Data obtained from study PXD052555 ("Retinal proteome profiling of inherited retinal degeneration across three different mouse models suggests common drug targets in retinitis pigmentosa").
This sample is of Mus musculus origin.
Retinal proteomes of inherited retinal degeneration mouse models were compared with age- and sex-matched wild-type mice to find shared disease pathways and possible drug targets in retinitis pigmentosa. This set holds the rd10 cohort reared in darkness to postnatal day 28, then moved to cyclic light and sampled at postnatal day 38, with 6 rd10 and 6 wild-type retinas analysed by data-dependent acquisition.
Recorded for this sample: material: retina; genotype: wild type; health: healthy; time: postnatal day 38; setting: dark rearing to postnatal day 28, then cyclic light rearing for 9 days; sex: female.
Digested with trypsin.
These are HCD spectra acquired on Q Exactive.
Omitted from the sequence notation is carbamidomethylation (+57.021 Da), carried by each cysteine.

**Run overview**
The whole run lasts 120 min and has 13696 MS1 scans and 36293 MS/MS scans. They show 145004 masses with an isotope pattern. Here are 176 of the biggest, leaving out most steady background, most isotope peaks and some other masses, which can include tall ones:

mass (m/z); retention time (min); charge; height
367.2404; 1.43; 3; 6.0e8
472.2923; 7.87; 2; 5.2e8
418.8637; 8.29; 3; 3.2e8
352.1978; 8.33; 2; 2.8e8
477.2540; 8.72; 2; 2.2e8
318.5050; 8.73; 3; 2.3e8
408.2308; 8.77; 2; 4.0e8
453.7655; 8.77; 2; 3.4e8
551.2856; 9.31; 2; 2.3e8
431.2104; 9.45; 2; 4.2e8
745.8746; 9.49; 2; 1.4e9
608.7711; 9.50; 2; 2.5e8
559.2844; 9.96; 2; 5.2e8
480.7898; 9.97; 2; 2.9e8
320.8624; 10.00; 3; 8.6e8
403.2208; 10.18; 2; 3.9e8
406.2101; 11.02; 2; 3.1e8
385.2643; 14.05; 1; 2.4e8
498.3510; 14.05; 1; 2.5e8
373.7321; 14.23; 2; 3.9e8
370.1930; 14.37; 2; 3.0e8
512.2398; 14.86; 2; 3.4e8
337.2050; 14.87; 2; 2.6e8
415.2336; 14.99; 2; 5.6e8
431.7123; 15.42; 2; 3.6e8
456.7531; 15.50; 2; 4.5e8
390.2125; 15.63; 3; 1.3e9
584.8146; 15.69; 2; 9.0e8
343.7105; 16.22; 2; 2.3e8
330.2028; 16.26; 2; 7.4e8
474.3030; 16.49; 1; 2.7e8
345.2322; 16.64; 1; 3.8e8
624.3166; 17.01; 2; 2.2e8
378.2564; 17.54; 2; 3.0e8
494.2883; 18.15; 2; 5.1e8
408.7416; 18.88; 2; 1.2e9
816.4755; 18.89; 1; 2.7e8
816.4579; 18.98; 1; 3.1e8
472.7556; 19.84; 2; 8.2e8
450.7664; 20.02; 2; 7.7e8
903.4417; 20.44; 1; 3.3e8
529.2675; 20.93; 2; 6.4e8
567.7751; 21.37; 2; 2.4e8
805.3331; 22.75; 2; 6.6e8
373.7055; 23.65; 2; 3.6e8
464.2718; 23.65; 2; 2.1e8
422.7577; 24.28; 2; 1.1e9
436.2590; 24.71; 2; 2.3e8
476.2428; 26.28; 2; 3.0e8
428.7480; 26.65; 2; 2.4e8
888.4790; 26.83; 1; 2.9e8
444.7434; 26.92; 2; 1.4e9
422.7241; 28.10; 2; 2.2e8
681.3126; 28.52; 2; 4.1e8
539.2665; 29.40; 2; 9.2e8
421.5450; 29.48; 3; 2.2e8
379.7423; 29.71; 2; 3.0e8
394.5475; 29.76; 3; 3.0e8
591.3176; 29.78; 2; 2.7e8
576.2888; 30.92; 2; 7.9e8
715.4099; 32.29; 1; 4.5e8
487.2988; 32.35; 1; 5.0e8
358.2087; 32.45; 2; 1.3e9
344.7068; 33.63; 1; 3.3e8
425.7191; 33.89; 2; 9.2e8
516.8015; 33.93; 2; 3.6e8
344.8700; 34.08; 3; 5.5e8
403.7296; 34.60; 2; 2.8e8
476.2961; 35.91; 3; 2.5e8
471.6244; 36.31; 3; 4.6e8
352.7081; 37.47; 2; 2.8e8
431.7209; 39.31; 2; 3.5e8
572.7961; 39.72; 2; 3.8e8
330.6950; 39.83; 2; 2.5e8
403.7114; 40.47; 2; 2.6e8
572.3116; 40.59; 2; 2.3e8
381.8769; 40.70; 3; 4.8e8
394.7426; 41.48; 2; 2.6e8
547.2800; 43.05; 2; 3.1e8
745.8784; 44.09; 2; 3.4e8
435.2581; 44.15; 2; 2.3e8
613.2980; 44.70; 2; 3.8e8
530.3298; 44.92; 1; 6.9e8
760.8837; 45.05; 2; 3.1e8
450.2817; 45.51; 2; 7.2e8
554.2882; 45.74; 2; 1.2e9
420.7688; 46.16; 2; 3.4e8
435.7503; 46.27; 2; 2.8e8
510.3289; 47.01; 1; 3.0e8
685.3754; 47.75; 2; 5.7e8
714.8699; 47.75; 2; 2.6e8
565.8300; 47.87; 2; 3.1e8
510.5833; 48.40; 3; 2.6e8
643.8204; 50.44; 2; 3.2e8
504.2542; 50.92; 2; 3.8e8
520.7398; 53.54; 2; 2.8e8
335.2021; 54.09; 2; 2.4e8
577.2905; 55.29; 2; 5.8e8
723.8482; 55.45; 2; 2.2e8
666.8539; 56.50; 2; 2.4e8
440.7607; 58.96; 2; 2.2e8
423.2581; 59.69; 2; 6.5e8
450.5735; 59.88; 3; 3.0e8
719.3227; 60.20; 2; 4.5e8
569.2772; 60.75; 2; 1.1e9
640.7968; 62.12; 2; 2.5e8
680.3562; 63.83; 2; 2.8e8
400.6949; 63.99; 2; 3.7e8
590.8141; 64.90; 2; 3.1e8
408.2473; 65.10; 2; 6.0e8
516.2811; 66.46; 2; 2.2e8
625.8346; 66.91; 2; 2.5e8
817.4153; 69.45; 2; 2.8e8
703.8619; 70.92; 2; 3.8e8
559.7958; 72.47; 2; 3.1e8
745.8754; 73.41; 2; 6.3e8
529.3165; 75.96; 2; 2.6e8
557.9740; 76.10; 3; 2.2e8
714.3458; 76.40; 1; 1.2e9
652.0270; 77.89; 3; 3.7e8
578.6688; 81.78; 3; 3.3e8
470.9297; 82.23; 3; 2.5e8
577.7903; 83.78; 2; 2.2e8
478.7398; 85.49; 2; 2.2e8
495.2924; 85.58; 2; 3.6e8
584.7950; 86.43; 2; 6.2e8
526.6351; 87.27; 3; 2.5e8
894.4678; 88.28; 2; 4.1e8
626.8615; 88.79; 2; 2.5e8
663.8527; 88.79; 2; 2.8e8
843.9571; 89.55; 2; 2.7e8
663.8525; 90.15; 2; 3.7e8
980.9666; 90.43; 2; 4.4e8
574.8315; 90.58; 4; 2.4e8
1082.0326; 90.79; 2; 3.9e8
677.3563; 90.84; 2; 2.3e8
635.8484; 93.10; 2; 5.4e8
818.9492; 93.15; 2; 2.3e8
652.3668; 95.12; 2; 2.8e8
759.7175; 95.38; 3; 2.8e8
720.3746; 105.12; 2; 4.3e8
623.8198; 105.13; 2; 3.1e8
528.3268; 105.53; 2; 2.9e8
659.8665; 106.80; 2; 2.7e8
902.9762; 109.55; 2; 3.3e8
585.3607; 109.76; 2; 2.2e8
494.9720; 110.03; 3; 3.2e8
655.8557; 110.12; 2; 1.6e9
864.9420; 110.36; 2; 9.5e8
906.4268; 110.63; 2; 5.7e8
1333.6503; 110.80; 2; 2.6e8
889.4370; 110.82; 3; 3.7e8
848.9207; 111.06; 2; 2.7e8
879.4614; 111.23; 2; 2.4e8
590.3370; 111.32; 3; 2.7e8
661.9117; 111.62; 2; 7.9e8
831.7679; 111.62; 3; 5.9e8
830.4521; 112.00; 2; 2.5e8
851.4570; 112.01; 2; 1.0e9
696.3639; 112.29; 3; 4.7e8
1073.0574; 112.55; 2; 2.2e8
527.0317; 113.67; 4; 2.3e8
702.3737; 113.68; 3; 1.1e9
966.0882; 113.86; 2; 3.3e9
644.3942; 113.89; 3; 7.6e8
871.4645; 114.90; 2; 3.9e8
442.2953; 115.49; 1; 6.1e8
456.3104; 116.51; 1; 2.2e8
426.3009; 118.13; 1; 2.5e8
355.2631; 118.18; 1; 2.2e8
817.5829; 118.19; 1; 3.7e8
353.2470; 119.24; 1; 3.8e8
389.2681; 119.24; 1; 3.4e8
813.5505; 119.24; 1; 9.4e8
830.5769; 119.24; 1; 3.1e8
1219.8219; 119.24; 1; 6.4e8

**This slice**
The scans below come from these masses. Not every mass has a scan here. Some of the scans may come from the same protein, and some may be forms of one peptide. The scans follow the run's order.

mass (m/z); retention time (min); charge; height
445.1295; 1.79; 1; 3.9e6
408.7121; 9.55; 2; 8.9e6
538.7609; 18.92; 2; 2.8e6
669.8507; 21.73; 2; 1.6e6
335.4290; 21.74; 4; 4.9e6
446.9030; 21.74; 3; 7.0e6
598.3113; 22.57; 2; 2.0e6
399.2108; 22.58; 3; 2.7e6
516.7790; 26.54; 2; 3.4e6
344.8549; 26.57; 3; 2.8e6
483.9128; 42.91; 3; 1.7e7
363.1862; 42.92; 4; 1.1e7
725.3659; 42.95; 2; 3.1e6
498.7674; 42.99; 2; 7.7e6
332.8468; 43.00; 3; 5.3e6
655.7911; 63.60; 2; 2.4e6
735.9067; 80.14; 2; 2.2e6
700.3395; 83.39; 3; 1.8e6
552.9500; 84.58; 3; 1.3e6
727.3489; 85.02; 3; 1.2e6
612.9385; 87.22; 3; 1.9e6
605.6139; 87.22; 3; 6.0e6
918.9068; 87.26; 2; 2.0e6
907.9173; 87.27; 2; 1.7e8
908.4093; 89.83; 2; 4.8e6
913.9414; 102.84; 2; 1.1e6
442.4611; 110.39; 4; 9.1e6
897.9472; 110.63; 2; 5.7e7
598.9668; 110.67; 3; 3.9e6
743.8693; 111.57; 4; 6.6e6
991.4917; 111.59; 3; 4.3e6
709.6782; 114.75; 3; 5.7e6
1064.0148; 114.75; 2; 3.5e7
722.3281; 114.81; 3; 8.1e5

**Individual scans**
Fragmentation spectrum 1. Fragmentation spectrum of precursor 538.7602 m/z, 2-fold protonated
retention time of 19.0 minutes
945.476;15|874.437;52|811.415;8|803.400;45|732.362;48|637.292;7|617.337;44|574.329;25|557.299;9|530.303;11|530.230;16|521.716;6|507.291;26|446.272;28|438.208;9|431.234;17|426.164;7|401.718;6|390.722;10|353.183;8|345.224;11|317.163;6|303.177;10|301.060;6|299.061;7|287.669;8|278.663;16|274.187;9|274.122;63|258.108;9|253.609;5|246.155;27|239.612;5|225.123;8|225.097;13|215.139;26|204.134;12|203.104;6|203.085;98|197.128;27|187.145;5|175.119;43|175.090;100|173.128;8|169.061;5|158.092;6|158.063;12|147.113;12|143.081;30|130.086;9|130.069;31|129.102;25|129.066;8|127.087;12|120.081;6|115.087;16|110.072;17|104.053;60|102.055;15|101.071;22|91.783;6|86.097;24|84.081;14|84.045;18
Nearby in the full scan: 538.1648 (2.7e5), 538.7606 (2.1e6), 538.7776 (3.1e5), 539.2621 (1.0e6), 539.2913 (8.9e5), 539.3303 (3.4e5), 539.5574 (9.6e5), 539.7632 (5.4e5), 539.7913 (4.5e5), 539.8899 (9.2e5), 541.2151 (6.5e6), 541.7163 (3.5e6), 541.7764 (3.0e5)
Leading candidate: MAAADSVQQR
Probability correct: 0.99
Interpreted peaks:
| m/z | ion |
|---|---|
| 84.045 | immonium Q-NH3 |
| 101.071 | immonium Q |
| 104.053 | immonium M |
| 115.087 | int AA-CO |
| 143.081 | int AA |
| 158.092 | y1-NH3 |
| 175.090 | a2 |
| 175.119 | y1 |
| 203.085 | b2 |
| 258.108 | int AAD |
| 274.122 | b3 |
| 303.177 | y2 |
| 431.234 | y3 |
| 530.303 | y4 |
| 617.337 | y5 |
| 732.362 | y6 |
| 803.400 | y7 |
| 874.437 | y8 |
| 945.476 | y9 |

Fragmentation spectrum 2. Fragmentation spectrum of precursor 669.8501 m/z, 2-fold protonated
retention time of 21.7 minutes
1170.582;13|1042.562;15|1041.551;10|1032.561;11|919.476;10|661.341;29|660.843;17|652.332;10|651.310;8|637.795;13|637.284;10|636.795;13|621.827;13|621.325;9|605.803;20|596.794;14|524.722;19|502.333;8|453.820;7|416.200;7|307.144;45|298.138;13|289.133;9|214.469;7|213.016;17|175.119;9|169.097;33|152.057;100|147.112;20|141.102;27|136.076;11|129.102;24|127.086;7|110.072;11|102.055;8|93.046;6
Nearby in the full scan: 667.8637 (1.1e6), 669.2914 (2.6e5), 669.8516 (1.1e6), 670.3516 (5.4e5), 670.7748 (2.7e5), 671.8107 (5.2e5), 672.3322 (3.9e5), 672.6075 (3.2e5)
Leading candidate: PAETNLRHICK
Probability correct: 0.99
Interpreted peaks:
| m/z | ion |
|---|---|
| 102.055 | immonium E |
| 110.072 | immonium H |
| 129.102 | y1-H2O |
| 141.102 | a2 |
| 147.112 | y1 |
| 169.097 | b2 |
| 289.133 | y2-H2O |
| 298.138 | b3 |
| 307.144 | y2 |
| 596.794 | b10 2+ |
| 621.325 | y10 2+ |
| 621.827 | y10 2+ isotope |
| 660.843 | precursor-H2O 2+ |
| 661.341 | precursor-NH3 2+ |
| 919.476 | b8 |
| 1032.561 | b9 |
| 1041.551 | y8 |
| 1170.582 | y9 |

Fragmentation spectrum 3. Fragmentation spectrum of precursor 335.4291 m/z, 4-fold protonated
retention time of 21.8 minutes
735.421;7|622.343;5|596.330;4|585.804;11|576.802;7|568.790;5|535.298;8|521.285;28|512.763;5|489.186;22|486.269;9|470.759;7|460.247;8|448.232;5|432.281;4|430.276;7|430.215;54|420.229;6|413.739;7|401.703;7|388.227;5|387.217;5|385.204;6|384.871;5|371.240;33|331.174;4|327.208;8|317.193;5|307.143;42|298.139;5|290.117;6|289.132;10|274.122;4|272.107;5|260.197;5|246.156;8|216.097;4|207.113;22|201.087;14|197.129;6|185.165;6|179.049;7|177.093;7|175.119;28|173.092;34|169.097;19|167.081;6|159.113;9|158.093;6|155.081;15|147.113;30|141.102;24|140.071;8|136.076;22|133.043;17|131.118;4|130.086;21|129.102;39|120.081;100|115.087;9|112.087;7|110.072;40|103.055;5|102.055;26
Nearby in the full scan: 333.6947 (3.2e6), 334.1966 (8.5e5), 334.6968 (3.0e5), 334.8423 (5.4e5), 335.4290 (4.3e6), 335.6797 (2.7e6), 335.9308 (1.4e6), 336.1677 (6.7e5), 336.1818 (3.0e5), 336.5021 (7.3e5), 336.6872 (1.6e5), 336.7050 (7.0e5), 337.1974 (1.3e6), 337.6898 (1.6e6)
Same neutral mass as scan 2, in a different charge state and at about the same time. The peaks in common include that scan's b2, b3, y1 and y2.
Leading candidate: PAETNLRHICK
Probability correct: 0.99
Interpreted peaks:
| m/z | ion |
|---|---|
| 102.055 | immonium E |
| 110.072 | immonium H |
| 112.087 | immonium R-NH3 |
| 129.102 | y1-H2O |
| 130.086 | y1-NH3 |
| 133.043 | immonium C(cam) |
| 141.102 | a2 |
| 147.113 | y1 |
| 169.097 | b2 |
| 289.132 | y2-H2O |
| 290.117 | y2-NH3 |
| 298.139 | b3 |
| 307.143 | y2 |
| 331.174 | precursor-NH3 4+ |
| 413.739 | y6 2+ |
| 420.229 | y3 |
| 460.247 | b8 2+ |
| 470.759 | y7 2+ |
| 521.285 | y8 2+ |
| 576.802 | y9-H2O 2+ |
| 585.804 | y9 2+ |

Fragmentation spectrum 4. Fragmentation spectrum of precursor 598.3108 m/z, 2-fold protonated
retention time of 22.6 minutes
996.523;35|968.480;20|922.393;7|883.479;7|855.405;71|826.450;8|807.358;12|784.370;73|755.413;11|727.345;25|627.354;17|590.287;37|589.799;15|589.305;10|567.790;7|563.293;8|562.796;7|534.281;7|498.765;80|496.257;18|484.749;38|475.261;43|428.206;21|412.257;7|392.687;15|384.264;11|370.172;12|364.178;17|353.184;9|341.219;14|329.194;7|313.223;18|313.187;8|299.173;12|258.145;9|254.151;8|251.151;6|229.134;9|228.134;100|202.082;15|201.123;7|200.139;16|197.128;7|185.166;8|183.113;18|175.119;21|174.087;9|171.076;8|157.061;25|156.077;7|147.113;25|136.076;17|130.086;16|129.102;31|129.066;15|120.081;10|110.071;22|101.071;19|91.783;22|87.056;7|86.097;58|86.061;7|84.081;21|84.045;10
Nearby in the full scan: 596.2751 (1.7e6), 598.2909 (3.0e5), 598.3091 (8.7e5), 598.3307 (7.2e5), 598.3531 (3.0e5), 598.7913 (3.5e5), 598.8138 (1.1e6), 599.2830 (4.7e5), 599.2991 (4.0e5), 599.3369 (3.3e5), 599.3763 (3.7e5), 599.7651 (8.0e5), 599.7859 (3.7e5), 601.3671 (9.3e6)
Leading candidate: AGVLAGHDNRVS
Probability correct: 0.99
Interpreted peaks:
| m/z | ion |
|---|---|
| 86.097 | immonium L/I |
| 87.056 | immonium N |
| 101.071 | a2 |
| 110.071 | immonium H |
| 129.066 | b2 |
| 200.139 | a3 |
| 228.134 | b3 |
| 313.223 | a4 |
| 341.219 | b4 |
| 364.178 | y6 2+ |
| 392.687 | y7 2+ |
| 412.257 | b5 |
| 428.206 | y8 2+ |
| 475.261 | y4 |
| 484.749 | y9 2+ |
| 496.257 | b10 2+ |
| 534.281 | y10 2+ |
| 562.796 | y11 2+ |
| 563.293 | y11 2+ isotope |
| 589.305 | precursor-H2O 2+ |
| 589.799 | precursor-NH3 2+ |
| 590.287 | y5 |
| 727.345 | y6 |
| 784.370 | y7 |
| 855.405 | y8 |
| 968.480 | y9 |

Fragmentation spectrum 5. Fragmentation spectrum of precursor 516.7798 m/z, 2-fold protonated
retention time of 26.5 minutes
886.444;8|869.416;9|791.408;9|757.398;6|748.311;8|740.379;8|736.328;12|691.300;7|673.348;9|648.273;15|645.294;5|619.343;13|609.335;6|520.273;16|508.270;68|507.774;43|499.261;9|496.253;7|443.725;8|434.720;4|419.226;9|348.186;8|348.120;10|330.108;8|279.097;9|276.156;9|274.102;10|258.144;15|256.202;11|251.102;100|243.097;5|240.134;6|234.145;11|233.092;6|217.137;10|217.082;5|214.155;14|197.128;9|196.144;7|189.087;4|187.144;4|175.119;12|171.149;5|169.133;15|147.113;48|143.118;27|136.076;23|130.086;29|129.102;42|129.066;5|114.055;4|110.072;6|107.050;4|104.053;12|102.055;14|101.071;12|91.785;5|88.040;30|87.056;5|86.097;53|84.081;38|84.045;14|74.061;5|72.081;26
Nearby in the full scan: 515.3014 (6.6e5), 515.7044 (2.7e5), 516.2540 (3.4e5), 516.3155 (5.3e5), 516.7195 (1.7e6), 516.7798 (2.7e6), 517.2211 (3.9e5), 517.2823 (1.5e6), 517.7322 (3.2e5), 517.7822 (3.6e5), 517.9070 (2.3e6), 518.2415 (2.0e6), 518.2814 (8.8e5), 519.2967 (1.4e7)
Leading candidate: QIDRIMEK
Probability correct: 0.90
Close rivals: QIIRDMEK, probability 0.05
Different peptides fit this precursor.
Interpreted peaks for the first candidate:
| m/z | ion |
|---|---|
| 84.045 | immonium E-H2O |
| 84.081 | immonium K-NH3 |
| 86.097 | immonium L/I |
| 88.040 | immonium D |
| 101.071 | a1 |
| 102.055 | immonium E |
| 104.053 | immonium M |
| 129.102 | y1-H2O |
| 130.086 | y1-NH3 |
| 147.113 | y1 |
| 214.155 | a2 |
| 258.144 | y2-H2O |
| 276.156 | y2 |
| 434.720 | b7-H2O 2+ |
| 443.725 | b7 2+ |
| 496.253 | b4-NH3 |
| 507.774 | precursor-H2O 2+ |
| 508.270 | precursor-NH3 2+ |
| 520.273 | y4 |
| 609.335 | b5-NH3 |
| 740.379 | b6-NH3 |
| 757.398 | b6 |
| 791.408 | y6 |
| 869.416 | b7-NH3 |
| 886.444 | b7 |

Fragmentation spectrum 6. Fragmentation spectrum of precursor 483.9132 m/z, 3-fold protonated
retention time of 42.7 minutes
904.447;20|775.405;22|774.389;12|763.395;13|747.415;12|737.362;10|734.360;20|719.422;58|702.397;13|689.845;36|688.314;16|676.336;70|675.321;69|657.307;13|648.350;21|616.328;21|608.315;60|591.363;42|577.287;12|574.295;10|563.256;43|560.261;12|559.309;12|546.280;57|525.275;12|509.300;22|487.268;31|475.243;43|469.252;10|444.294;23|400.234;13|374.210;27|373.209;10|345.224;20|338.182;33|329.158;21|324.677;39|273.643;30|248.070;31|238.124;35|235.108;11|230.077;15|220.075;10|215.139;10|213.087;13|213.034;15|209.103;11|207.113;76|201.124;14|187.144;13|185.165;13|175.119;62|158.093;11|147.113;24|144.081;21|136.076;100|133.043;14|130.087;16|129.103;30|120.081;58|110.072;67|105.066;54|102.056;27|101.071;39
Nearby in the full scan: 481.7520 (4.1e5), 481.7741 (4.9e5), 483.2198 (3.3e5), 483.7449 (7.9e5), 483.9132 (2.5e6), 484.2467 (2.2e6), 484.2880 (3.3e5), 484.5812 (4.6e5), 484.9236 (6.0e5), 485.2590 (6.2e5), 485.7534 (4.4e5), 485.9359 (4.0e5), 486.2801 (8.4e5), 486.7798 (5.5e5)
Leading candidate: AYGRDIVEAHYR
Probability correct: 0.99
Interpreted peaks:
| m/z | ion |
|---|---|
| 102.056 | immonium E |
| 110.072 | immonium H |
| 136.076 | immonium Y |
| 158.093 | y1-NH3 |
| 175.119 | y1 |
| 207.113 | a2 |
| 209.103 | int AH |
| 235.108 | b2 |
| 238.124 | y3 2+ |
| 273.643 | y4 2+ |
| 329.158 | y5-H2O 2+ |
| 338.182 | y2 |
| 475.243 | y3 |
| 546.280 | y4 |
| 563.256 | b5 |
| 608.315 | y10 2+ |
| 648.350 | a6 |
| 657.307 | y5-H2O |
| 675.321 | y5 |
| 676.336 | b6 |
| 689.845 | y11 2+ |
| 747.415 | a7 |
| 774.389 | y6 |
| 775.405 | b7 |
| 904.447 | b8 |

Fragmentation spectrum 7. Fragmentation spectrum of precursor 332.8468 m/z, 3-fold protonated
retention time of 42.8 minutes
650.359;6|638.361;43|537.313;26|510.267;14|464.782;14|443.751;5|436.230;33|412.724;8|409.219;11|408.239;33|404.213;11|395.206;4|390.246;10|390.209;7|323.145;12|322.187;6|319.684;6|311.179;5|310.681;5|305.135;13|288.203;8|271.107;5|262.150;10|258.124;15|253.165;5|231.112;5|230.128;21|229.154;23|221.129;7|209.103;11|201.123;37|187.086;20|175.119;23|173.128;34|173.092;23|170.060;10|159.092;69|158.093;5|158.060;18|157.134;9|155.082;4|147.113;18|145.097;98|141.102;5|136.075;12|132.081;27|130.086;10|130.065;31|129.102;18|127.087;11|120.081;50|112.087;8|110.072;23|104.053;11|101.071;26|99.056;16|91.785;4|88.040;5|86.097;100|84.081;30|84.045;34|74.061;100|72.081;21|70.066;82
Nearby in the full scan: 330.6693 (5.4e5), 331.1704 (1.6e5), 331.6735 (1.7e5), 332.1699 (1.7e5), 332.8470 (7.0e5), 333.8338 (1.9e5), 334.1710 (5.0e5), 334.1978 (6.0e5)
Leading candidate: TAWTFSRK
Probability correct: 0.99
Interpreted peaks:
| m/z | ion |
|---|---|
| 74.061 | y1 2+ |
| 84.081 | immonium K-NH3 |
| 112.087 | immonium R-NH3 |
| 120.081 | immonium F |
| 129.102 | y1-H2O |
| 130.086 | y1-NH3 |
| 145.097 | a2 |
| 147.113 | y1 |
| 155.082 | b2-H2O |
| 159.092 | immonium W |
| 173.092 | b2 |
| 310.681 | y5-H2O 2+ |
| 319.684 | y5 2+ |
| 390.246 | y3 |
| 404.213 | y6-NH3 2+ |
| 412.724 | y6 2+ |
| 537.313 | y4 |
| 638.361 | y5 |

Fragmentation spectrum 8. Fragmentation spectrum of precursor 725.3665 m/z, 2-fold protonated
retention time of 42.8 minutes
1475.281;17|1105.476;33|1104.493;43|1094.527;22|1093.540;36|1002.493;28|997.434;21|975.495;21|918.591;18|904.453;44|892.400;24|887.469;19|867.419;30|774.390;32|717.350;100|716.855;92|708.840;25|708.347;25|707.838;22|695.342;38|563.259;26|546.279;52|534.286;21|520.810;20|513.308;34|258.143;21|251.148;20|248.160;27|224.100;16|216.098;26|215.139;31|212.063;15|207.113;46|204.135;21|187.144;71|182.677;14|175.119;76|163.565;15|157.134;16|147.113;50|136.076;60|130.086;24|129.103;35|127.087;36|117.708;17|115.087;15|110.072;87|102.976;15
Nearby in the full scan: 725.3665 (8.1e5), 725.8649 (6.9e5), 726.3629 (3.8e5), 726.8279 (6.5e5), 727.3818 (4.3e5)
Same neutral mass as scan 6, in a different charge state and at about the same time. Recurring here: that scan's b5, b8, y1, y4 and y6.
Leading candidate: AYGRDIVEAHYR
Probability correct: 0.99
Interpreted peaks:
| m/z | ion |
|---|---|
| 110.072 | immonium H |
| 136.076 | immonium Y |
| 175.119 | y1 |
| 207.113 | a2 |
| 546.279 | y4 |
| 563.259 | b5 |
| 716.855 | precursor-NH3 2+ |
| 774.390 | y6 |
| 887.469 | y7 |
| 904.453 | b8 |
| 975.495 | b9 |
| 1002.493 | y8 |
| 1094.527 | b10-H2O |

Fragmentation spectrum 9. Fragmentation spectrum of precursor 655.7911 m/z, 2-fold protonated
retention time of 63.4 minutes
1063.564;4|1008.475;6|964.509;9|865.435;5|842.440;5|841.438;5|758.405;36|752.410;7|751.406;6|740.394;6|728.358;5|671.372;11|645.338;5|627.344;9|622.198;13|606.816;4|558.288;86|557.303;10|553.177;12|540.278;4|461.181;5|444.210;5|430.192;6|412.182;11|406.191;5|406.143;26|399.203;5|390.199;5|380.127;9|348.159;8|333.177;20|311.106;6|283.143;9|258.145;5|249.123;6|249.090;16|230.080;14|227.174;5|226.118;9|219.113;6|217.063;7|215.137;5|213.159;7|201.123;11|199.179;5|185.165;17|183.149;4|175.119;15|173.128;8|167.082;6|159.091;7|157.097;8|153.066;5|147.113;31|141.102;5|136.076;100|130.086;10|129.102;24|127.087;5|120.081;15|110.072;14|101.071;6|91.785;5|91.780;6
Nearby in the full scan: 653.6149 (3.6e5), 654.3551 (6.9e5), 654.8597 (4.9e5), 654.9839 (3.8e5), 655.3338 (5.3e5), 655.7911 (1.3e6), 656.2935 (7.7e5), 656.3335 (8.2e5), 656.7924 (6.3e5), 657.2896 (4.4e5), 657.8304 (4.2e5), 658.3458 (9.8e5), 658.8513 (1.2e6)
Leading candidate: (-17.03)-QMYM(+15.99)SLPQGEK
Probability correct: 0.99
Interpreted peaks:
| m/z | ion |
|---|---|
| 101.071 | immonium Q |
| 129.102 | y1-H2O |
| 130.086 | y1-NH3 |
| 136.076 | immonium Y |
| 147.113 | y1 |
| 173.128 | int SL-CO |
| 201.123 | int SL |
| 226.118 | int PQ |
| 258.145 | y2-H2O |
| 311.106 | int YM(+15.99) |
| 333.177 | y3 |
| 348.159 | int M(+15.99)SL |
| 406.143 | b3 |
| 412.182 | int PQGE |
| 444.210 | y4-NH3 |
| 540.278 | y5-H2O |
| 553.177 | b4 |
| 558.288 | y5 |
| 622.198 | b5-H2O |
| 671.372 | y6 |
| 740.394 | y7-H2O |
| 758.405 | y7 |
| 841.438 | y8-CH4SO |
| 842.440 | y8-CH4SO isotope |

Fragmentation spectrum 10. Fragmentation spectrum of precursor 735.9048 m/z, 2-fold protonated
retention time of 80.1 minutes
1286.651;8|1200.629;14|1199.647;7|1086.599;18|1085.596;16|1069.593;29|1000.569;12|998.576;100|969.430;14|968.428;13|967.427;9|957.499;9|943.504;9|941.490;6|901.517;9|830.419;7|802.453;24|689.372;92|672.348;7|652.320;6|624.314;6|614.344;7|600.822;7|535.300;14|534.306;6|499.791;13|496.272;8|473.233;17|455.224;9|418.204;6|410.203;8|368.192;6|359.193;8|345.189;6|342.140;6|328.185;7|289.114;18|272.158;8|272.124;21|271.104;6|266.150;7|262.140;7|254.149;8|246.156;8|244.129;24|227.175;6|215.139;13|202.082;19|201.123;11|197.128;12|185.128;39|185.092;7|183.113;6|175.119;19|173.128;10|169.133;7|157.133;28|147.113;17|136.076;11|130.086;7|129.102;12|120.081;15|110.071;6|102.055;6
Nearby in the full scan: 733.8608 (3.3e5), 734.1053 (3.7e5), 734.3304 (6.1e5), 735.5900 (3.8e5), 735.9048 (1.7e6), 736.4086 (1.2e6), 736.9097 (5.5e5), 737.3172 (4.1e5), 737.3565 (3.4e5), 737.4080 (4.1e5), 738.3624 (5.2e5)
Leading candidate: LASNSPVLPQAFAR
Probability correct: 0.99
Interpreted peaks:
| m/z | ion |
|---|---|
| 120.081 | immonium F |
| 157.133 | a2 |
| 169.133 | int PV-CO |
| 175.119 | y1 |
| 185.092 | int SP |
| 185.128 | b2 |
| 197.128 | int PV |
| 202.082 | int SN |
| 246.156 | y2 |
| 254.149 | b3-H2O |
| 271.104 | int SNS-H2O |
| 272.158 | b3 |
| 289.114 | int SNS |
| 368.192 | b4-H2O |
| 418.204 | int QAFA |
| 455.224 | b5-H2O |
| 473.233 | b5 |
| 499.791 | y9 2+ |
| 534.306 | y10-H2O 2+ |
| 652.320 | b7-NH3 |
| 672.348 | y6-NH3 |
| 689.372 | y6 |
| 802.453 | y7 |
| 901.517 | y8 |
| 998.576 | y9 |
| 1085.596 | y10 |
| 1086.599 | y10 isotope |
| 1199.647 | y11 |

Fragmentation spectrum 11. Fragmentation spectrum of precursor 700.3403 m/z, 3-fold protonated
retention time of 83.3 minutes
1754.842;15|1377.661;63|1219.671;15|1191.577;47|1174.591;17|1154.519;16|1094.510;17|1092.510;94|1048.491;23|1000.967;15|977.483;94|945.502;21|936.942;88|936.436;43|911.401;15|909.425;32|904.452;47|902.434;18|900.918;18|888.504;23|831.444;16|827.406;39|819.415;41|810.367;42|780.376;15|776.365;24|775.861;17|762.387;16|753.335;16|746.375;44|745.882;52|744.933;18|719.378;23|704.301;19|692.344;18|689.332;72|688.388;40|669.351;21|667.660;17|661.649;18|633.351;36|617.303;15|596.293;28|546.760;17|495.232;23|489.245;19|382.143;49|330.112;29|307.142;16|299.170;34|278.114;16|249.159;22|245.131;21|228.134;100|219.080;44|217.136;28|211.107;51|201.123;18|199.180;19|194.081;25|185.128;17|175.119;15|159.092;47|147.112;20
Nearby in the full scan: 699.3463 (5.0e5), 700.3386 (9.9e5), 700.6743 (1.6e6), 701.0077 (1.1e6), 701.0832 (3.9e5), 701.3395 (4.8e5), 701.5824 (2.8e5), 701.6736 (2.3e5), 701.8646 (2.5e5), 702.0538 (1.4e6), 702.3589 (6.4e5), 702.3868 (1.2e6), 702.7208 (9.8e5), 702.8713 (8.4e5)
Leading candidate: VQAM(+15.99)YIWVDGTGEGLRCK
Probability correct: 0.99
Interpreted peaks:
| m/z | ion |
|---|---|
| 147.112 | y1 |
| 159.092 | immonium W |
| 211.107 | b2-NH3 |
| 219.080 | int AM(+15.99) |
| 228.134 | b2 |
| 299.170 | b3 |
| 307.142 | y2 |
| 382.143 | int AM(+15.99)Y |
| 489.245 | y9 2+ |
| 546.760 | y10 2+ |
| 596.293 | y11 2+ |
| 633.351 | y5 |
| 689.332 | y12 2+ |
| 745.882 | y13 2+ |
| 762.387 | y6 |
| 819.415 | y7 |
| 827.406 | y14 2+ |
| 900.918 | y15 2+ |
| 936.436 | y16 2+ |
| 936.942 | y16 2+ isotope |
| 977.483 | y9 |
| 1092.510 | y10 |
| 1191.577 | y11 |
| 1377.661 | y12 |

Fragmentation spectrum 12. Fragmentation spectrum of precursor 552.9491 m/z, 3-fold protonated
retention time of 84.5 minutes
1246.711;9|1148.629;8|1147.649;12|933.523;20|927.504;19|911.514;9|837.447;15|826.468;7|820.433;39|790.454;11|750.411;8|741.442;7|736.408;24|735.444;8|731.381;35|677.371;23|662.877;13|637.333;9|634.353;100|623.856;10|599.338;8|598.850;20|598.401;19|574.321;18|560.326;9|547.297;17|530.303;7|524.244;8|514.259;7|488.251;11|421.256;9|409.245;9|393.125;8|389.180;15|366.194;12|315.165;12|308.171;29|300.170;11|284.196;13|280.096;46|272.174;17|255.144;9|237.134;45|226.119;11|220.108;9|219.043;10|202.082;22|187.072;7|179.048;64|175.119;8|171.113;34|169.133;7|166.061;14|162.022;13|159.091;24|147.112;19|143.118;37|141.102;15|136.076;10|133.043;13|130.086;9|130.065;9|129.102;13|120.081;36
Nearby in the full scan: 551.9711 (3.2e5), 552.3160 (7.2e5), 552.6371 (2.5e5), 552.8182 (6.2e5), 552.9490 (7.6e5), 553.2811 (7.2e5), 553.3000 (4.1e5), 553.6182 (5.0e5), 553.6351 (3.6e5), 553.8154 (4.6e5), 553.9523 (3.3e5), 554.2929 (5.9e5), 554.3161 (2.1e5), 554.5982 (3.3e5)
Leading candidate: VHAIPLRSSWVMTC
Probability correct: 0.99
Interpreted peaks:
| m/z | ion |
|---|---|
| 133.043 | immonium C(cam) |
| 159.091 | immonium W |
| 179.048 | y1 |
| 237.134 | b2 |
| 280.096 | y2 |
| 308.171 | b3 |
| 393.125 | y3-H2O |
| 421.256 | b4 |
| 574.321 | b10 2+ |
| 623.856 | b11 2+ |
| 731.381 | b13-NH3 2+ |
| 1246.711 | b11 |

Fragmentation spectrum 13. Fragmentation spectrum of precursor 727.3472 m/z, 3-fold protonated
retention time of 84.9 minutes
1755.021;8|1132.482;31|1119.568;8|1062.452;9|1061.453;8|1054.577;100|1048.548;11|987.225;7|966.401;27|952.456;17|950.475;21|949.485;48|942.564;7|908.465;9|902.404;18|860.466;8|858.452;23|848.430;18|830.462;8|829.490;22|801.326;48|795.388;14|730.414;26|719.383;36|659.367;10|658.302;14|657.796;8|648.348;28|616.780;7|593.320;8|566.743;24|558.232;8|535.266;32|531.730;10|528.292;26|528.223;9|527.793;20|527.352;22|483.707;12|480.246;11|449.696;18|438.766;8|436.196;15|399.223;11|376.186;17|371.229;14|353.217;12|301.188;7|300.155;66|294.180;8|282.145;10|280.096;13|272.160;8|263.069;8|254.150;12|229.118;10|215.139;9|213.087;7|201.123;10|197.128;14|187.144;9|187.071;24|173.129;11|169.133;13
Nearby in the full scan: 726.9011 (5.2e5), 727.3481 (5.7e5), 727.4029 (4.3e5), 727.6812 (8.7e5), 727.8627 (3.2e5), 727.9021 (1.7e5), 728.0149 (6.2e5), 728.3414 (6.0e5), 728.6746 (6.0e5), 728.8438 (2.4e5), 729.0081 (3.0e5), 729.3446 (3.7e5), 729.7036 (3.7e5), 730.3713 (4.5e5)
Leading candidate: RPSANCDPYAVTEAIVRTC
Probability correct: 0.99
Interpreted peaks:
| m/z | ion |
|---|---|
| 254.150 | int AVT-H2O |
| 272.160 | int AVT |
| 280.096 | y2 |
| 436.196 | y3 |
| 449.696 | b8 2+ |
| 535.266 | y4 |
| 558.232 | b10-NH3 2+ |
| 566.743 | b10 2+ |
| 648.348 | y5 |
| 657.796 | b12-H2O 2+ |
| 658.302 | b12-NH3 2+ |
| 719.383 | y6 |
| 801.326 | b7 |
| 848.430 | y7 |
| 949.485 | y8 |
| 1048.548 | y9 |
| 1061.453 | b9 |
| 1062.452 | b9 isotope |
| 1119.568 | y10 |
| 1132.482 | b10 |

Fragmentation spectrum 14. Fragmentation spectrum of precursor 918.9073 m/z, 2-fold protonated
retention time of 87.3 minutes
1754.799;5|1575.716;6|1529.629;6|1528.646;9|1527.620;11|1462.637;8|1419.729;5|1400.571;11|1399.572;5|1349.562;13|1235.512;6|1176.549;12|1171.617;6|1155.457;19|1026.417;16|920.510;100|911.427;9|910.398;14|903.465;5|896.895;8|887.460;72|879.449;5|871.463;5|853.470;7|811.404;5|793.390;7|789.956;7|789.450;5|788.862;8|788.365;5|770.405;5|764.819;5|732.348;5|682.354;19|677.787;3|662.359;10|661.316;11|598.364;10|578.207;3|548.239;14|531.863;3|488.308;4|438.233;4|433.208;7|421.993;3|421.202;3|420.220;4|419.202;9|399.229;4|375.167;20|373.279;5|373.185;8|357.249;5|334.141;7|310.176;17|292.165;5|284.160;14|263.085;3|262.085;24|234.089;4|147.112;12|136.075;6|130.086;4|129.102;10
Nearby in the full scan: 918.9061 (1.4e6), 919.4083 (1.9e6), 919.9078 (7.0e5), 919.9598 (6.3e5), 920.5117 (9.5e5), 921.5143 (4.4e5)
Leading candidate: TCLLNETGDEPFQYK plus a sodium ion in place of a proton (+21.982 Da), site not determined
Probability correct: 0.90
Interpreted peaks:
| m/z | ion |
|---|---|
| 129.102 | y1-H2O |
| 130.086 | y1-NH3 |
| 136.075 | immonium Y |
| 147.112 | y1 |
| 234.089 | a2 |
| 262.085 | b2 |
| 292.165 | y2-H2O |
| 310.176 | y2 |
| 373.185 | int PFQ |
| 375.167 | b3 |
| 420.220 | y3-H2O |
| 421.202 | y3-NH3 |
| 438.233 | y3 |
| 682.354 | y5 |
| 788.365 | y13 2+ |
| 788.862 | y13 2+ isotope |
| 793.390 | y6-H2O |
| 811.404 | y6 |
| 910.398 | precursor-NH3 2+ |
| 1026.417 | b9 |
| 1155.457 | b10 |
| 1235.512 | y10 |
| 1349.562 | y11 |
| 1399.572 | b12 |
| 1462.637 | y12 |
| 1527.620 | b13 |
| 1575.716 | y13 |

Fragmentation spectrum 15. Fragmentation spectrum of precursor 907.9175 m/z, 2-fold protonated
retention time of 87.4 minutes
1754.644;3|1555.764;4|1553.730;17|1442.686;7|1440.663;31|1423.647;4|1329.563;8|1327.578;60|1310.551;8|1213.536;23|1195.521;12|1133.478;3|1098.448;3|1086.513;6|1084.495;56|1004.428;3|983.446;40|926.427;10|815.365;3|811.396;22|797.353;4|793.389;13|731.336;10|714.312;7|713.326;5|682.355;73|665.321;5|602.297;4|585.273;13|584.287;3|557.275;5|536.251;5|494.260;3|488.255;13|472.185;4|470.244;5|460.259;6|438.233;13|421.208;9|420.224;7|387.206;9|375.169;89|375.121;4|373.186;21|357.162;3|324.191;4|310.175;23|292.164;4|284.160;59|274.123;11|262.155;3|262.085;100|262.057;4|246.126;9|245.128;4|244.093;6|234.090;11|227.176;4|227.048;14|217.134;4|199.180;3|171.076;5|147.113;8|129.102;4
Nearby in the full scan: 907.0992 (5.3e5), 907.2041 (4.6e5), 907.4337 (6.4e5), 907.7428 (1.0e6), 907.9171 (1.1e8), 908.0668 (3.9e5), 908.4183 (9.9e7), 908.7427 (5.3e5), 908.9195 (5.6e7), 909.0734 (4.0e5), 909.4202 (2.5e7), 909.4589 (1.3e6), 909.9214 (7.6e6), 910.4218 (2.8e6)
Against scan 14, the neutral mass is about 21.98 Da lighter. The peaks in common include that scan's b2, b3, y1, y2, y3, y5 and y6. Moved by the same mass: that scan's b9 to 1004.428, b10 to 1133.478, y10 to 1213.536, y11 to 1327.578, y12 to 1440.663.
Leading candidate: TCLLNETGDEPFQYK
Probability correct: 0.99
Interpreted peaks:
| m/z | ion |
|---|---|
| 129.102 | y1-H2O |
| 147.113 | y1 |
| 199.180 | int LL-CO |
| 217.134 | int PF-CO |
| 227.176 | int LL |
| 234.090 | a2 |
| 244.093 | int NE |
| 245.128 | int PF |
| 246.126 | int CL-CO |
| 262.085 | b2 |
| 274.123 | int CL |
| 292.164 | y2-H2O |
| 310.175 | y2 |
| 357.162 | b3-H2O |
| 373.186 | int PFQ |
| 375.169 | b3 |
| 387.206 | int CLL |
| 420.224 | y3-H2O |
| 421.208 | y3-NH3 |
| 438.233 | y3 |
| 460.259 | a4 |
| 470.244 | b4-H2O |
| 488.255 | b4 |
| 536.251 | int PFQY |
| 584.287 | b5-H2O |
| 585.273 | b5-NH3 |
| 602.297 | b5 |
| 682.355 | y5 |
| 713.326 | b6-H2O |
| 714.312 | b6-NH3 |
| 731.336 | b6 |
| 793.389 | y6-H2O |
| 811.396 | y6 |
| 815.365 | b7-NH3 |
| 926.427 | y7 |
| 983.446 | y8 |
| 1004.428 | b9 |
| 1084.495 | y9 |
| 1133.478 | b10 |
| 1195.521 | y10-H2O |
| 1213.536 | y10 |
| 1310.551 | y11-NH3 |
| 1327.578 | y11 |
| 1423.647 | y12-NH3 |
| 1440.663 | y12 |

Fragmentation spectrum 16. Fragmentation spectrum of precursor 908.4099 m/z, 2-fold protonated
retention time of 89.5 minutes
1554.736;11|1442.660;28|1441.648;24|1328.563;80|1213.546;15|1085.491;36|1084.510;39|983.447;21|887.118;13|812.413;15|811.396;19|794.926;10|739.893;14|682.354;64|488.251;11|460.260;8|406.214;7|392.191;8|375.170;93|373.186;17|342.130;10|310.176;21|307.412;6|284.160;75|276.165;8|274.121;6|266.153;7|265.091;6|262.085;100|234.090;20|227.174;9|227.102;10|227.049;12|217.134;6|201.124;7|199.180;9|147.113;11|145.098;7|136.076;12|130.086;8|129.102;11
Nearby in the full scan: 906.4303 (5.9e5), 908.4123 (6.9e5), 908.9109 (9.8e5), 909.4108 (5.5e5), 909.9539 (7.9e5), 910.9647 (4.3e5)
Against scan 15, the neutral mass is about 0.98 Da heavier. The peaks in common include scan 15's b4, y1, y2, y5, y6, y8, y9 and y10. Moved by the same mass: that scan's y11 to 1328.563, y12 to 1441.648.
Leading candidate: TCLLN(+0.98)ETGDEPFQYK
Probability correct: 0.99
Interpreted peaks:
| m/z | ion |
|---|---|
| 129.102 | y1-H2O |
| 130.086 | y1-NH3 |
| 136.076 | immonium Y |
| 147.113 | y1 |
| 199.180 | int LL-CO |
| 227.102 | int EP |
| 227.174 | int LL |
| 234.090 | a2 |
| 262.085 | b2 |
| 274.121 | int CL |
| 310.176 | y2 |
| 342.130 | int DEP |
| 373.186 | int PFQ |
| 375.170 | b3 |
| 460.260 | a4 |
| 488.251 | b4 |
| 682.354 | y5 |
| 811.396 | y6 |
| 983.447 | y8 |
| 1084.510 | y9 |
| 1213.546 | y10 |
| 1328.563 | y11 |
| 1441.648 | y12 |
| 1442.660 | y12 isotope |
| 1554.736 | y13 |

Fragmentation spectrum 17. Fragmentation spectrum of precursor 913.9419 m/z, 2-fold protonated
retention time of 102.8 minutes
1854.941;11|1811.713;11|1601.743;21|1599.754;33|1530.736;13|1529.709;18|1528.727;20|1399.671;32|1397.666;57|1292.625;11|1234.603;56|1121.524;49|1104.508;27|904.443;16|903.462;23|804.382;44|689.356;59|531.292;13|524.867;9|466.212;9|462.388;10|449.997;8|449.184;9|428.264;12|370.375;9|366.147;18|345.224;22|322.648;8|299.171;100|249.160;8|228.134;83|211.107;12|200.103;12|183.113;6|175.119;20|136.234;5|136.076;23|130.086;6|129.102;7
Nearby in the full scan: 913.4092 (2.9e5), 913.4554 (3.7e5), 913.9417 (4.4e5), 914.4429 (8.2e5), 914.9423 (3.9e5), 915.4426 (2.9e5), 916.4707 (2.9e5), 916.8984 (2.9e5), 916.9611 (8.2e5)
Leading candidate: VQAMYIW(+31.99)VDGTGEGLR
Probability correct: 0.90
Interpreted peaks:
| m/z | ion |
|---|---|
| 136.076 | immonium Y |
| 175.119 | y1 |
| 200.103 | int QA |
| 211.107 | b2-NH3 |
| 228.134 | b2 |
| 299.171 | b3 |
| 345.224 | y3 |
| 366.147 | int AMY |
| 531.292 | y5 |
| 689.356 | y7 |
| 804.382 | y8 |
| 1121.524 | y10 |
| 1234.603 | y11 |
| 1397.666 | y12 |
| 1599.754 | y14 |

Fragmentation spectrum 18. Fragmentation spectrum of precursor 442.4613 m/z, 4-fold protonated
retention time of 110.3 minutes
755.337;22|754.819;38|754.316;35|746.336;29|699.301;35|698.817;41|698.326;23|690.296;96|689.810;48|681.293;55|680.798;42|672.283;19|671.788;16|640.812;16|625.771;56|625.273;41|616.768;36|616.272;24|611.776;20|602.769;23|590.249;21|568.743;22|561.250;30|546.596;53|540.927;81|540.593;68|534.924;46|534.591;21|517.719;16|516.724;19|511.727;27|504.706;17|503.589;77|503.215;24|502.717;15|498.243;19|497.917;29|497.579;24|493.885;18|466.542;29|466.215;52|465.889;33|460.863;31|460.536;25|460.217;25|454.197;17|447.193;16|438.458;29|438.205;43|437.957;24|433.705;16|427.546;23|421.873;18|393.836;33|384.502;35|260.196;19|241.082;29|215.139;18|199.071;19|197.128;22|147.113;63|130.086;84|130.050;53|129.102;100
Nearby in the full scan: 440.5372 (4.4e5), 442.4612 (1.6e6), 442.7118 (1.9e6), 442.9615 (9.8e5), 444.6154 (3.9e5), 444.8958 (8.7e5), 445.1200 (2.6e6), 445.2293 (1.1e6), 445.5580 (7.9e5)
Leading candidate: unknown

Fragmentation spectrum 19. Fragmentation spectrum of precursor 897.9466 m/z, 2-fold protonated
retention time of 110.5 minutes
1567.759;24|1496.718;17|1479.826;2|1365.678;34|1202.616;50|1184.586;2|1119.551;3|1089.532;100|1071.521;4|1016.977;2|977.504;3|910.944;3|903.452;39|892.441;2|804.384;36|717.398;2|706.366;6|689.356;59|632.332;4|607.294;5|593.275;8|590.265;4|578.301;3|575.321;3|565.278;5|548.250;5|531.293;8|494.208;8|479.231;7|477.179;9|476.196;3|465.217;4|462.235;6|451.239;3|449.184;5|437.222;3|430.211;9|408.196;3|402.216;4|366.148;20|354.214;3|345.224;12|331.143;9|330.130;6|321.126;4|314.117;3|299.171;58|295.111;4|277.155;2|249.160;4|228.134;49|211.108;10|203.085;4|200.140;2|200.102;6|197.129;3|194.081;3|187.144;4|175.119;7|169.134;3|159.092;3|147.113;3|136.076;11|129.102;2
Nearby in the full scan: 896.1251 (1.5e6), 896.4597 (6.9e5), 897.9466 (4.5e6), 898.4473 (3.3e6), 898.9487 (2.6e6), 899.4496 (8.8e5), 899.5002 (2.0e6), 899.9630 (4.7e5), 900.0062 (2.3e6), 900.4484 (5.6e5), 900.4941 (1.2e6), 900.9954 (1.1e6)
Compared with scan 17, the neutral mass is about 31.99 Da lighter. Shared peaks include that scan's b2, b3, y1, y3, y5, y7 and y8. Shifted by that mass: scan 17's y10 to 1089.532, y11 to 1202.616, y12 to 1365.678, y14 to 1567.759.
Leading candidate: VQAMYIWVDGTGEGLR
Probability correct: 0.99
Interpreted peaks:
| m/z | ion |
|---|---|
| 136.076 | immonium Y |
| 159.092 | immonium W |
| 175.119 | y1 |
| 200.102 | int QA |
| 200.140 | a2 |
| 203.085 | int AM |
| 211.108 | b2-NH3 |
| 228.134 | b2 |
| 249.160 | int YI-CO |
| 277.155 | int YI |
| 295.111 | int MY |
| 299.171 | b3 |
| 331.143 | int QAM |
| 345.224 | y3 |
| 366.148 | int AMY |
| 402.216 | a4 |
| 408.196 | int MYI |
| 430.211 | b4 |
| 479.231 | int AMYI |
| 494.208 | int QAMY |
| 531.293 | y5 |
| 565.278 | a5 |
| 593.275 | b5 |
| 632.332 | y6 |
| 689.356 | y7 |
| 804.384 | y8 |
| 892.441 | b7 |
| 903.452 | y9 |
| 1071.521 | y10-H2O |
| 1089.532 | y10 |
| 1202.616 | y11 |
| 1365.678 | y12 |
| 1496.718 | y13 |
| 1567.759 | y14 |

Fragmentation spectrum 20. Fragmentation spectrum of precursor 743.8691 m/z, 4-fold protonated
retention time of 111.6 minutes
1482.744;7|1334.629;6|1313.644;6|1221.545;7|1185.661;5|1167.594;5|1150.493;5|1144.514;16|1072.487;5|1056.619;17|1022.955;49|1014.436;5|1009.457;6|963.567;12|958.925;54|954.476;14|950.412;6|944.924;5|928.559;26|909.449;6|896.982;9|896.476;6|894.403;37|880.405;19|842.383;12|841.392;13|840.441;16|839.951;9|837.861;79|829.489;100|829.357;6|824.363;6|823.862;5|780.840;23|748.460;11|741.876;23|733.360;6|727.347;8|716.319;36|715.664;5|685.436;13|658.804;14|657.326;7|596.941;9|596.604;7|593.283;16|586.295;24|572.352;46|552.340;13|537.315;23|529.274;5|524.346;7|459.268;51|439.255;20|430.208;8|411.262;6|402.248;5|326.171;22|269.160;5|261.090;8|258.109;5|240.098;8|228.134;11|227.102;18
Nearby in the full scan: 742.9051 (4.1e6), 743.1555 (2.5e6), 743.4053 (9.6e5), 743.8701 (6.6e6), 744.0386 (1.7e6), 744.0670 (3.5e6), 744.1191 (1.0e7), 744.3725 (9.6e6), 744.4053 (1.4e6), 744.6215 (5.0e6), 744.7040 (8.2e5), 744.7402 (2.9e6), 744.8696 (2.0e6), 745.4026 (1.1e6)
Leading candidate: RVTNDARENEMDENLEQVSGIIGNLR
Probability correct: 0.99
Interpreted peaks:
| m/z | ion |
|---|---|
| 228.134 | int NL |
| 240.098 | int EQ-H2O |
| 258.109 | int EQ |
| 261.090 | int EM |
| 402.248 | y3 |
| 459.268 | y4 |
| 572.352 | y5 |
| 586.295 | b5 |
| 593.283 | b10 2+ |
| 596.604 | b15 3+ |
| 596.941 | b15 3+ isotope |
| 657.326 | b6 |
| 658.804 | b11 2+ |
| 685.436 | y6 |
| 716.319 | b12 2+ |
| 780.840 | b13 2+ |
| 829.489 | y8 |
| 837.861 | b14 2+ |
| 894.403 | b15 2+ |
| 928.559 | y9 |
| 950.412 | b16-NH3 2+ |
| 958.925 | b16 2+ |
| 1014.436 | b17-NH3 2+ |
| 1022.955 | b17 2+ |
| 1056.619 | y10 |
| 1072.487 | b18 2+ |
| 1144.514 | b20 2+ |
| 1185.661 | y11 |
| 1334.629 | b24-NH3 2+ |

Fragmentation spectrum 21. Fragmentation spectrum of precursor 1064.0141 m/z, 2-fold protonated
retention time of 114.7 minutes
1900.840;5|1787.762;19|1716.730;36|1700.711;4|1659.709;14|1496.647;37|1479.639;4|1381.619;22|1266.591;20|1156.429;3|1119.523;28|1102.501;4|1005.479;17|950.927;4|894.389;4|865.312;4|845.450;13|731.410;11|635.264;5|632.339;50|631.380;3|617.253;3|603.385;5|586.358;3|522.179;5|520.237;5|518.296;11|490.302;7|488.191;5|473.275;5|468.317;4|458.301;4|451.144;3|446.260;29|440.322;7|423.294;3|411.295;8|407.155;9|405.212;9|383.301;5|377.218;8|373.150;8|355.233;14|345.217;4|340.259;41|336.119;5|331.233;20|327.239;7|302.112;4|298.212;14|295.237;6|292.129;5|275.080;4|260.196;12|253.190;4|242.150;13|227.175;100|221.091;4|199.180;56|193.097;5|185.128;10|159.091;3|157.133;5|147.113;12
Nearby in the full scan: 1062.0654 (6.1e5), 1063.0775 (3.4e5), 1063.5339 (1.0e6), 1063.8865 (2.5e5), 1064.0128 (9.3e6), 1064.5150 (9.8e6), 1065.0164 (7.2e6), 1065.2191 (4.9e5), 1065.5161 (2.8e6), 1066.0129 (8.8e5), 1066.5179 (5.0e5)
Leading candidate: LLLAGYDDFNCNVWDALK
Probability correct: 0.99
Interpreted peaks:
| m/z | ion |
|---|---|
| 147.113 | y1 |
| 157.133 | int LA-CO |
| 159.091 | immonium W |
| 185.128 | int LA |
| 193.097 | int GY-CO |
| 199.180 | a2 |
| 221.091 | int GY |
| 227.175 | b2 |
| 242.150 | int LAG |
| 260.196 | y2 |
| 275.080 | int NC |
| 292.129 | int AGY |
| 298.212 | int LLA |
| 302.112 | int WD |
| 331.233 | y3 |
| 336.119 | int GYD |
| 340.259 | b3 |
| 355.233 | int LLAG |
| 373.150 | int WDA |
| 383.301 | a4 |
| 405.212 | int LAGY |
| 407.155 | int AGYD |
| 411.295 | b4 |
| 440.322 | a5 |
| 446.260 | y4 |
| 451.144 | int GYDD |
| 468.317 | b5 |
| 488.191 | int NCNV |
| 603.385 | a6 |
| 631.380 | b6 |
| 632.339 | y5 |
| 731.410 | y6 |
| 845.450 | y7 |
| 894.389 | y15 2+ |
| 950.927 | y16 2+ |
| 1005.479 | y8 |
| 1102.501 | y9-NH3 |
| 1119.523 | y9 |
| 1266.591 | y10 |
| 1381.619 | y11 |
| 1496.647 | y12 |
| 1659.709 | y13 |
| 1716.730 | y14 |
| 1787.762 | y15 |
| 1900.840 | y16 |

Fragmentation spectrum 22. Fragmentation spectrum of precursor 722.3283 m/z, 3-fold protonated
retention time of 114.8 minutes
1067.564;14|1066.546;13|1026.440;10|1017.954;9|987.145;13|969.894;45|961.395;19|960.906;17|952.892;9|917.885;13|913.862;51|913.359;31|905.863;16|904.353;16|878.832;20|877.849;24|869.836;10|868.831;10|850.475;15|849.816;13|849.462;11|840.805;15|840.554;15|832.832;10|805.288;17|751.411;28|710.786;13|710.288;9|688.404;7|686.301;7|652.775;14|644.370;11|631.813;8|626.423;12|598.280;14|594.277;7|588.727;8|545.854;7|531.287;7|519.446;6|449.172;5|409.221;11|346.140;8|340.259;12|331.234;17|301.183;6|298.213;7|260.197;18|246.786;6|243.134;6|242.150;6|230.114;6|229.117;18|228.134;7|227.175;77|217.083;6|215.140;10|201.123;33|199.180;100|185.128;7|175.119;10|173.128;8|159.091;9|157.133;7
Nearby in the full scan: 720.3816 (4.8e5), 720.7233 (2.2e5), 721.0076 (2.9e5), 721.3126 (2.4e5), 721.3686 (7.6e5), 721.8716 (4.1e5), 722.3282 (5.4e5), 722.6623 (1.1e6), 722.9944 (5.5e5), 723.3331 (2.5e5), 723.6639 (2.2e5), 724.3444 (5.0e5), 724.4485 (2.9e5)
Leading candidate: LLLAGYDDFNCNVWDALK with a calcium ion in place of two protons (+37.947 Da) (unlocalised)
Probability correct: 0.40
Close rivals: other, probability 0.60
Interpreted peaks:
| m/z | ion |
|---|---|
| 157.133 | int LA-CO |
| 159.091 | immonium W |
| 185.128 | int LA |
| 199.180 | a2 |
| 227.175 | b2 |
| 242.150 | int LAG |
| 260.197 | y2 |
| 298.213 | int LLA |
| 331.234 | y3 |
| 340.259 | b3 |
| 652.775 | y10 2+ |
| 710.288 | y11 2+ |
| 710.786 | y11 2+ isotope |
| 868.831 | y14-H2O 2+ |
| 877.849 | y14 2+ |
| 904.353 | y15-H2O 2+ |
| 913.359 | y15 2+ |
| 913.862 | y15 2+ isotope |
| 960.906 | y16-H2O 2+ |
| 961.395 | y16-NH3 2+ |
| 969.894 | y16 2+ |
| 1026.440 | y17 2+ |

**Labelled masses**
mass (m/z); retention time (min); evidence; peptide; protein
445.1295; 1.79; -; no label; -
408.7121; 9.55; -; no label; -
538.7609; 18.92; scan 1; MAAADSVQQR; Srrm1
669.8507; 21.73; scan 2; PAETNLRHICK; Glul
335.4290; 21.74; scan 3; PAETNLRHICK; Glul
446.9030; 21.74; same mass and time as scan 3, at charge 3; PAETNLRHICK; Glul
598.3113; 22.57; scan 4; AGVLAGHDNRVS; Gnb1 (or a close relative)
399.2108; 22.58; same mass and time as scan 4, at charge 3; AGVLAGHDNRVS; Gnb1 (or a close relative)
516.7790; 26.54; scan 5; QIDRIMEK; Snap25
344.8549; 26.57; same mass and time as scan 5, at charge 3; QIDRIMEK; Snap25
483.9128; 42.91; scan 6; AYGRDIVEAHYR; Glul
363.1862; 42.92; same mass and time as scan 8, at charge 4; AYGRDIVEAHYR; Glul
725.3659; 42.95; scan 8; AYGRDIVEAHYR; Glul
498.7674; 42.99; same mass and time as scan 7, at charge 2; TAWTFSRK; Glo1
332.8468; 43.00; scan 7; TAWTFSRK; Glo1
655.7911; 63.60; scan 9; (-17.03)-QMYM(+15.99)SLPQGEK; Glul
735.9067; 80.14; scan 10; LASNSPVLPQAFAR; Psmd9
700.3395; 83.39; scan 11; VQAM(+15.99)YIWVDGTGEGLRCK; Glul
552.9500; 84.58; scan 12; VHAIPLRSSWVMTC; Gnb1 (or a close relative)
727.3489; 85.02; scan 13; RPSANCDPYAVTEAIVRTC; Glul
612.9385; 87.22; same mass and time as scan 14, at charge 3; TCLLNETGDEPFQYK + a sodium ion in place of a proton (+21.982 Da) (site open); Glul
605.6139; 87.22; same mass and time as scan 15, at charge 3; TCLLNETGDEPFQYK; Glul
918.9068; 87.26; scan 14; TCLLNETGDEPFQYK and a sodium ion in place of a proton (+21.982 Da), position not fixed by the fragments; Glul
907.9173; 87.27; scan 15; TCLLNETGDEPFQYK; Glul
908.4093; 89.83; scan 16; TCLLN(+0.98)ETGDEPFQYK; Glul
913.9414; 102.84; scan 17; VQAMYIW(+31.99)VDGTGEGLR; Glul
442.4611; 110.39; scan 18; no label; -
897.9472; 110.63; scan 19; VQAMYIWVDGTGEGLR; Glul
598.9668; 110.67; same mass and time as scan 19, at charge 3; VQAMYIWVDGTGEGLR; Glul
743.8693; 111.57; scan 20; RVTNDARENEMDENLEQVSGIIGNLR; Snap25
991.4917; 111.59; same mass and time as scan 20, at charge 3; RVTNDARENEMDENLEQVSGIIGNLR; Snap25
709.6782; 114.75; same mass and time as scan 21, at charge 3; LLLAGYDDFNCNVWDALK; Gnb1
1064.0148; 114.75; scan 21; LLLAGYDDFNCNVWDALK; Gnb1
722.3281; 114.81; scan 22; LLLAGYDDFNCNVWDALK + a calcium ion in place of two protons (+37.947 Da) (site open) (only a guess); Gnb1, if the peptide is right

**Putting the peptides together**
- Scans 2, 3, 6, 8, 9, 11, 13, 14, 15, 16, 17 and 19: 7 peptides of Glutamine synthetase (Glul, P15105). These scans cover residues 15-43, 108-118, 170-181 and 341-372 of its 373 residues.
- Scans 4, 12 and 21: 3 peptides of Guanine nucleotide-binding protein G(I)/G(S)/G(T) subunit beta-1 (Gnb1, P62874). These scans cover residues 90-103, 284-301 and 305-316 of its 340 residues. 2 of the peptides could also come from a close relative. Scan 22 may belong here too.
- Scans 5 and 20: 2 peptides of Synaptosomal-associated protein 25 (Snap25, P60879). These scans cover residues 136-161 and 177-184 of its 206 residues.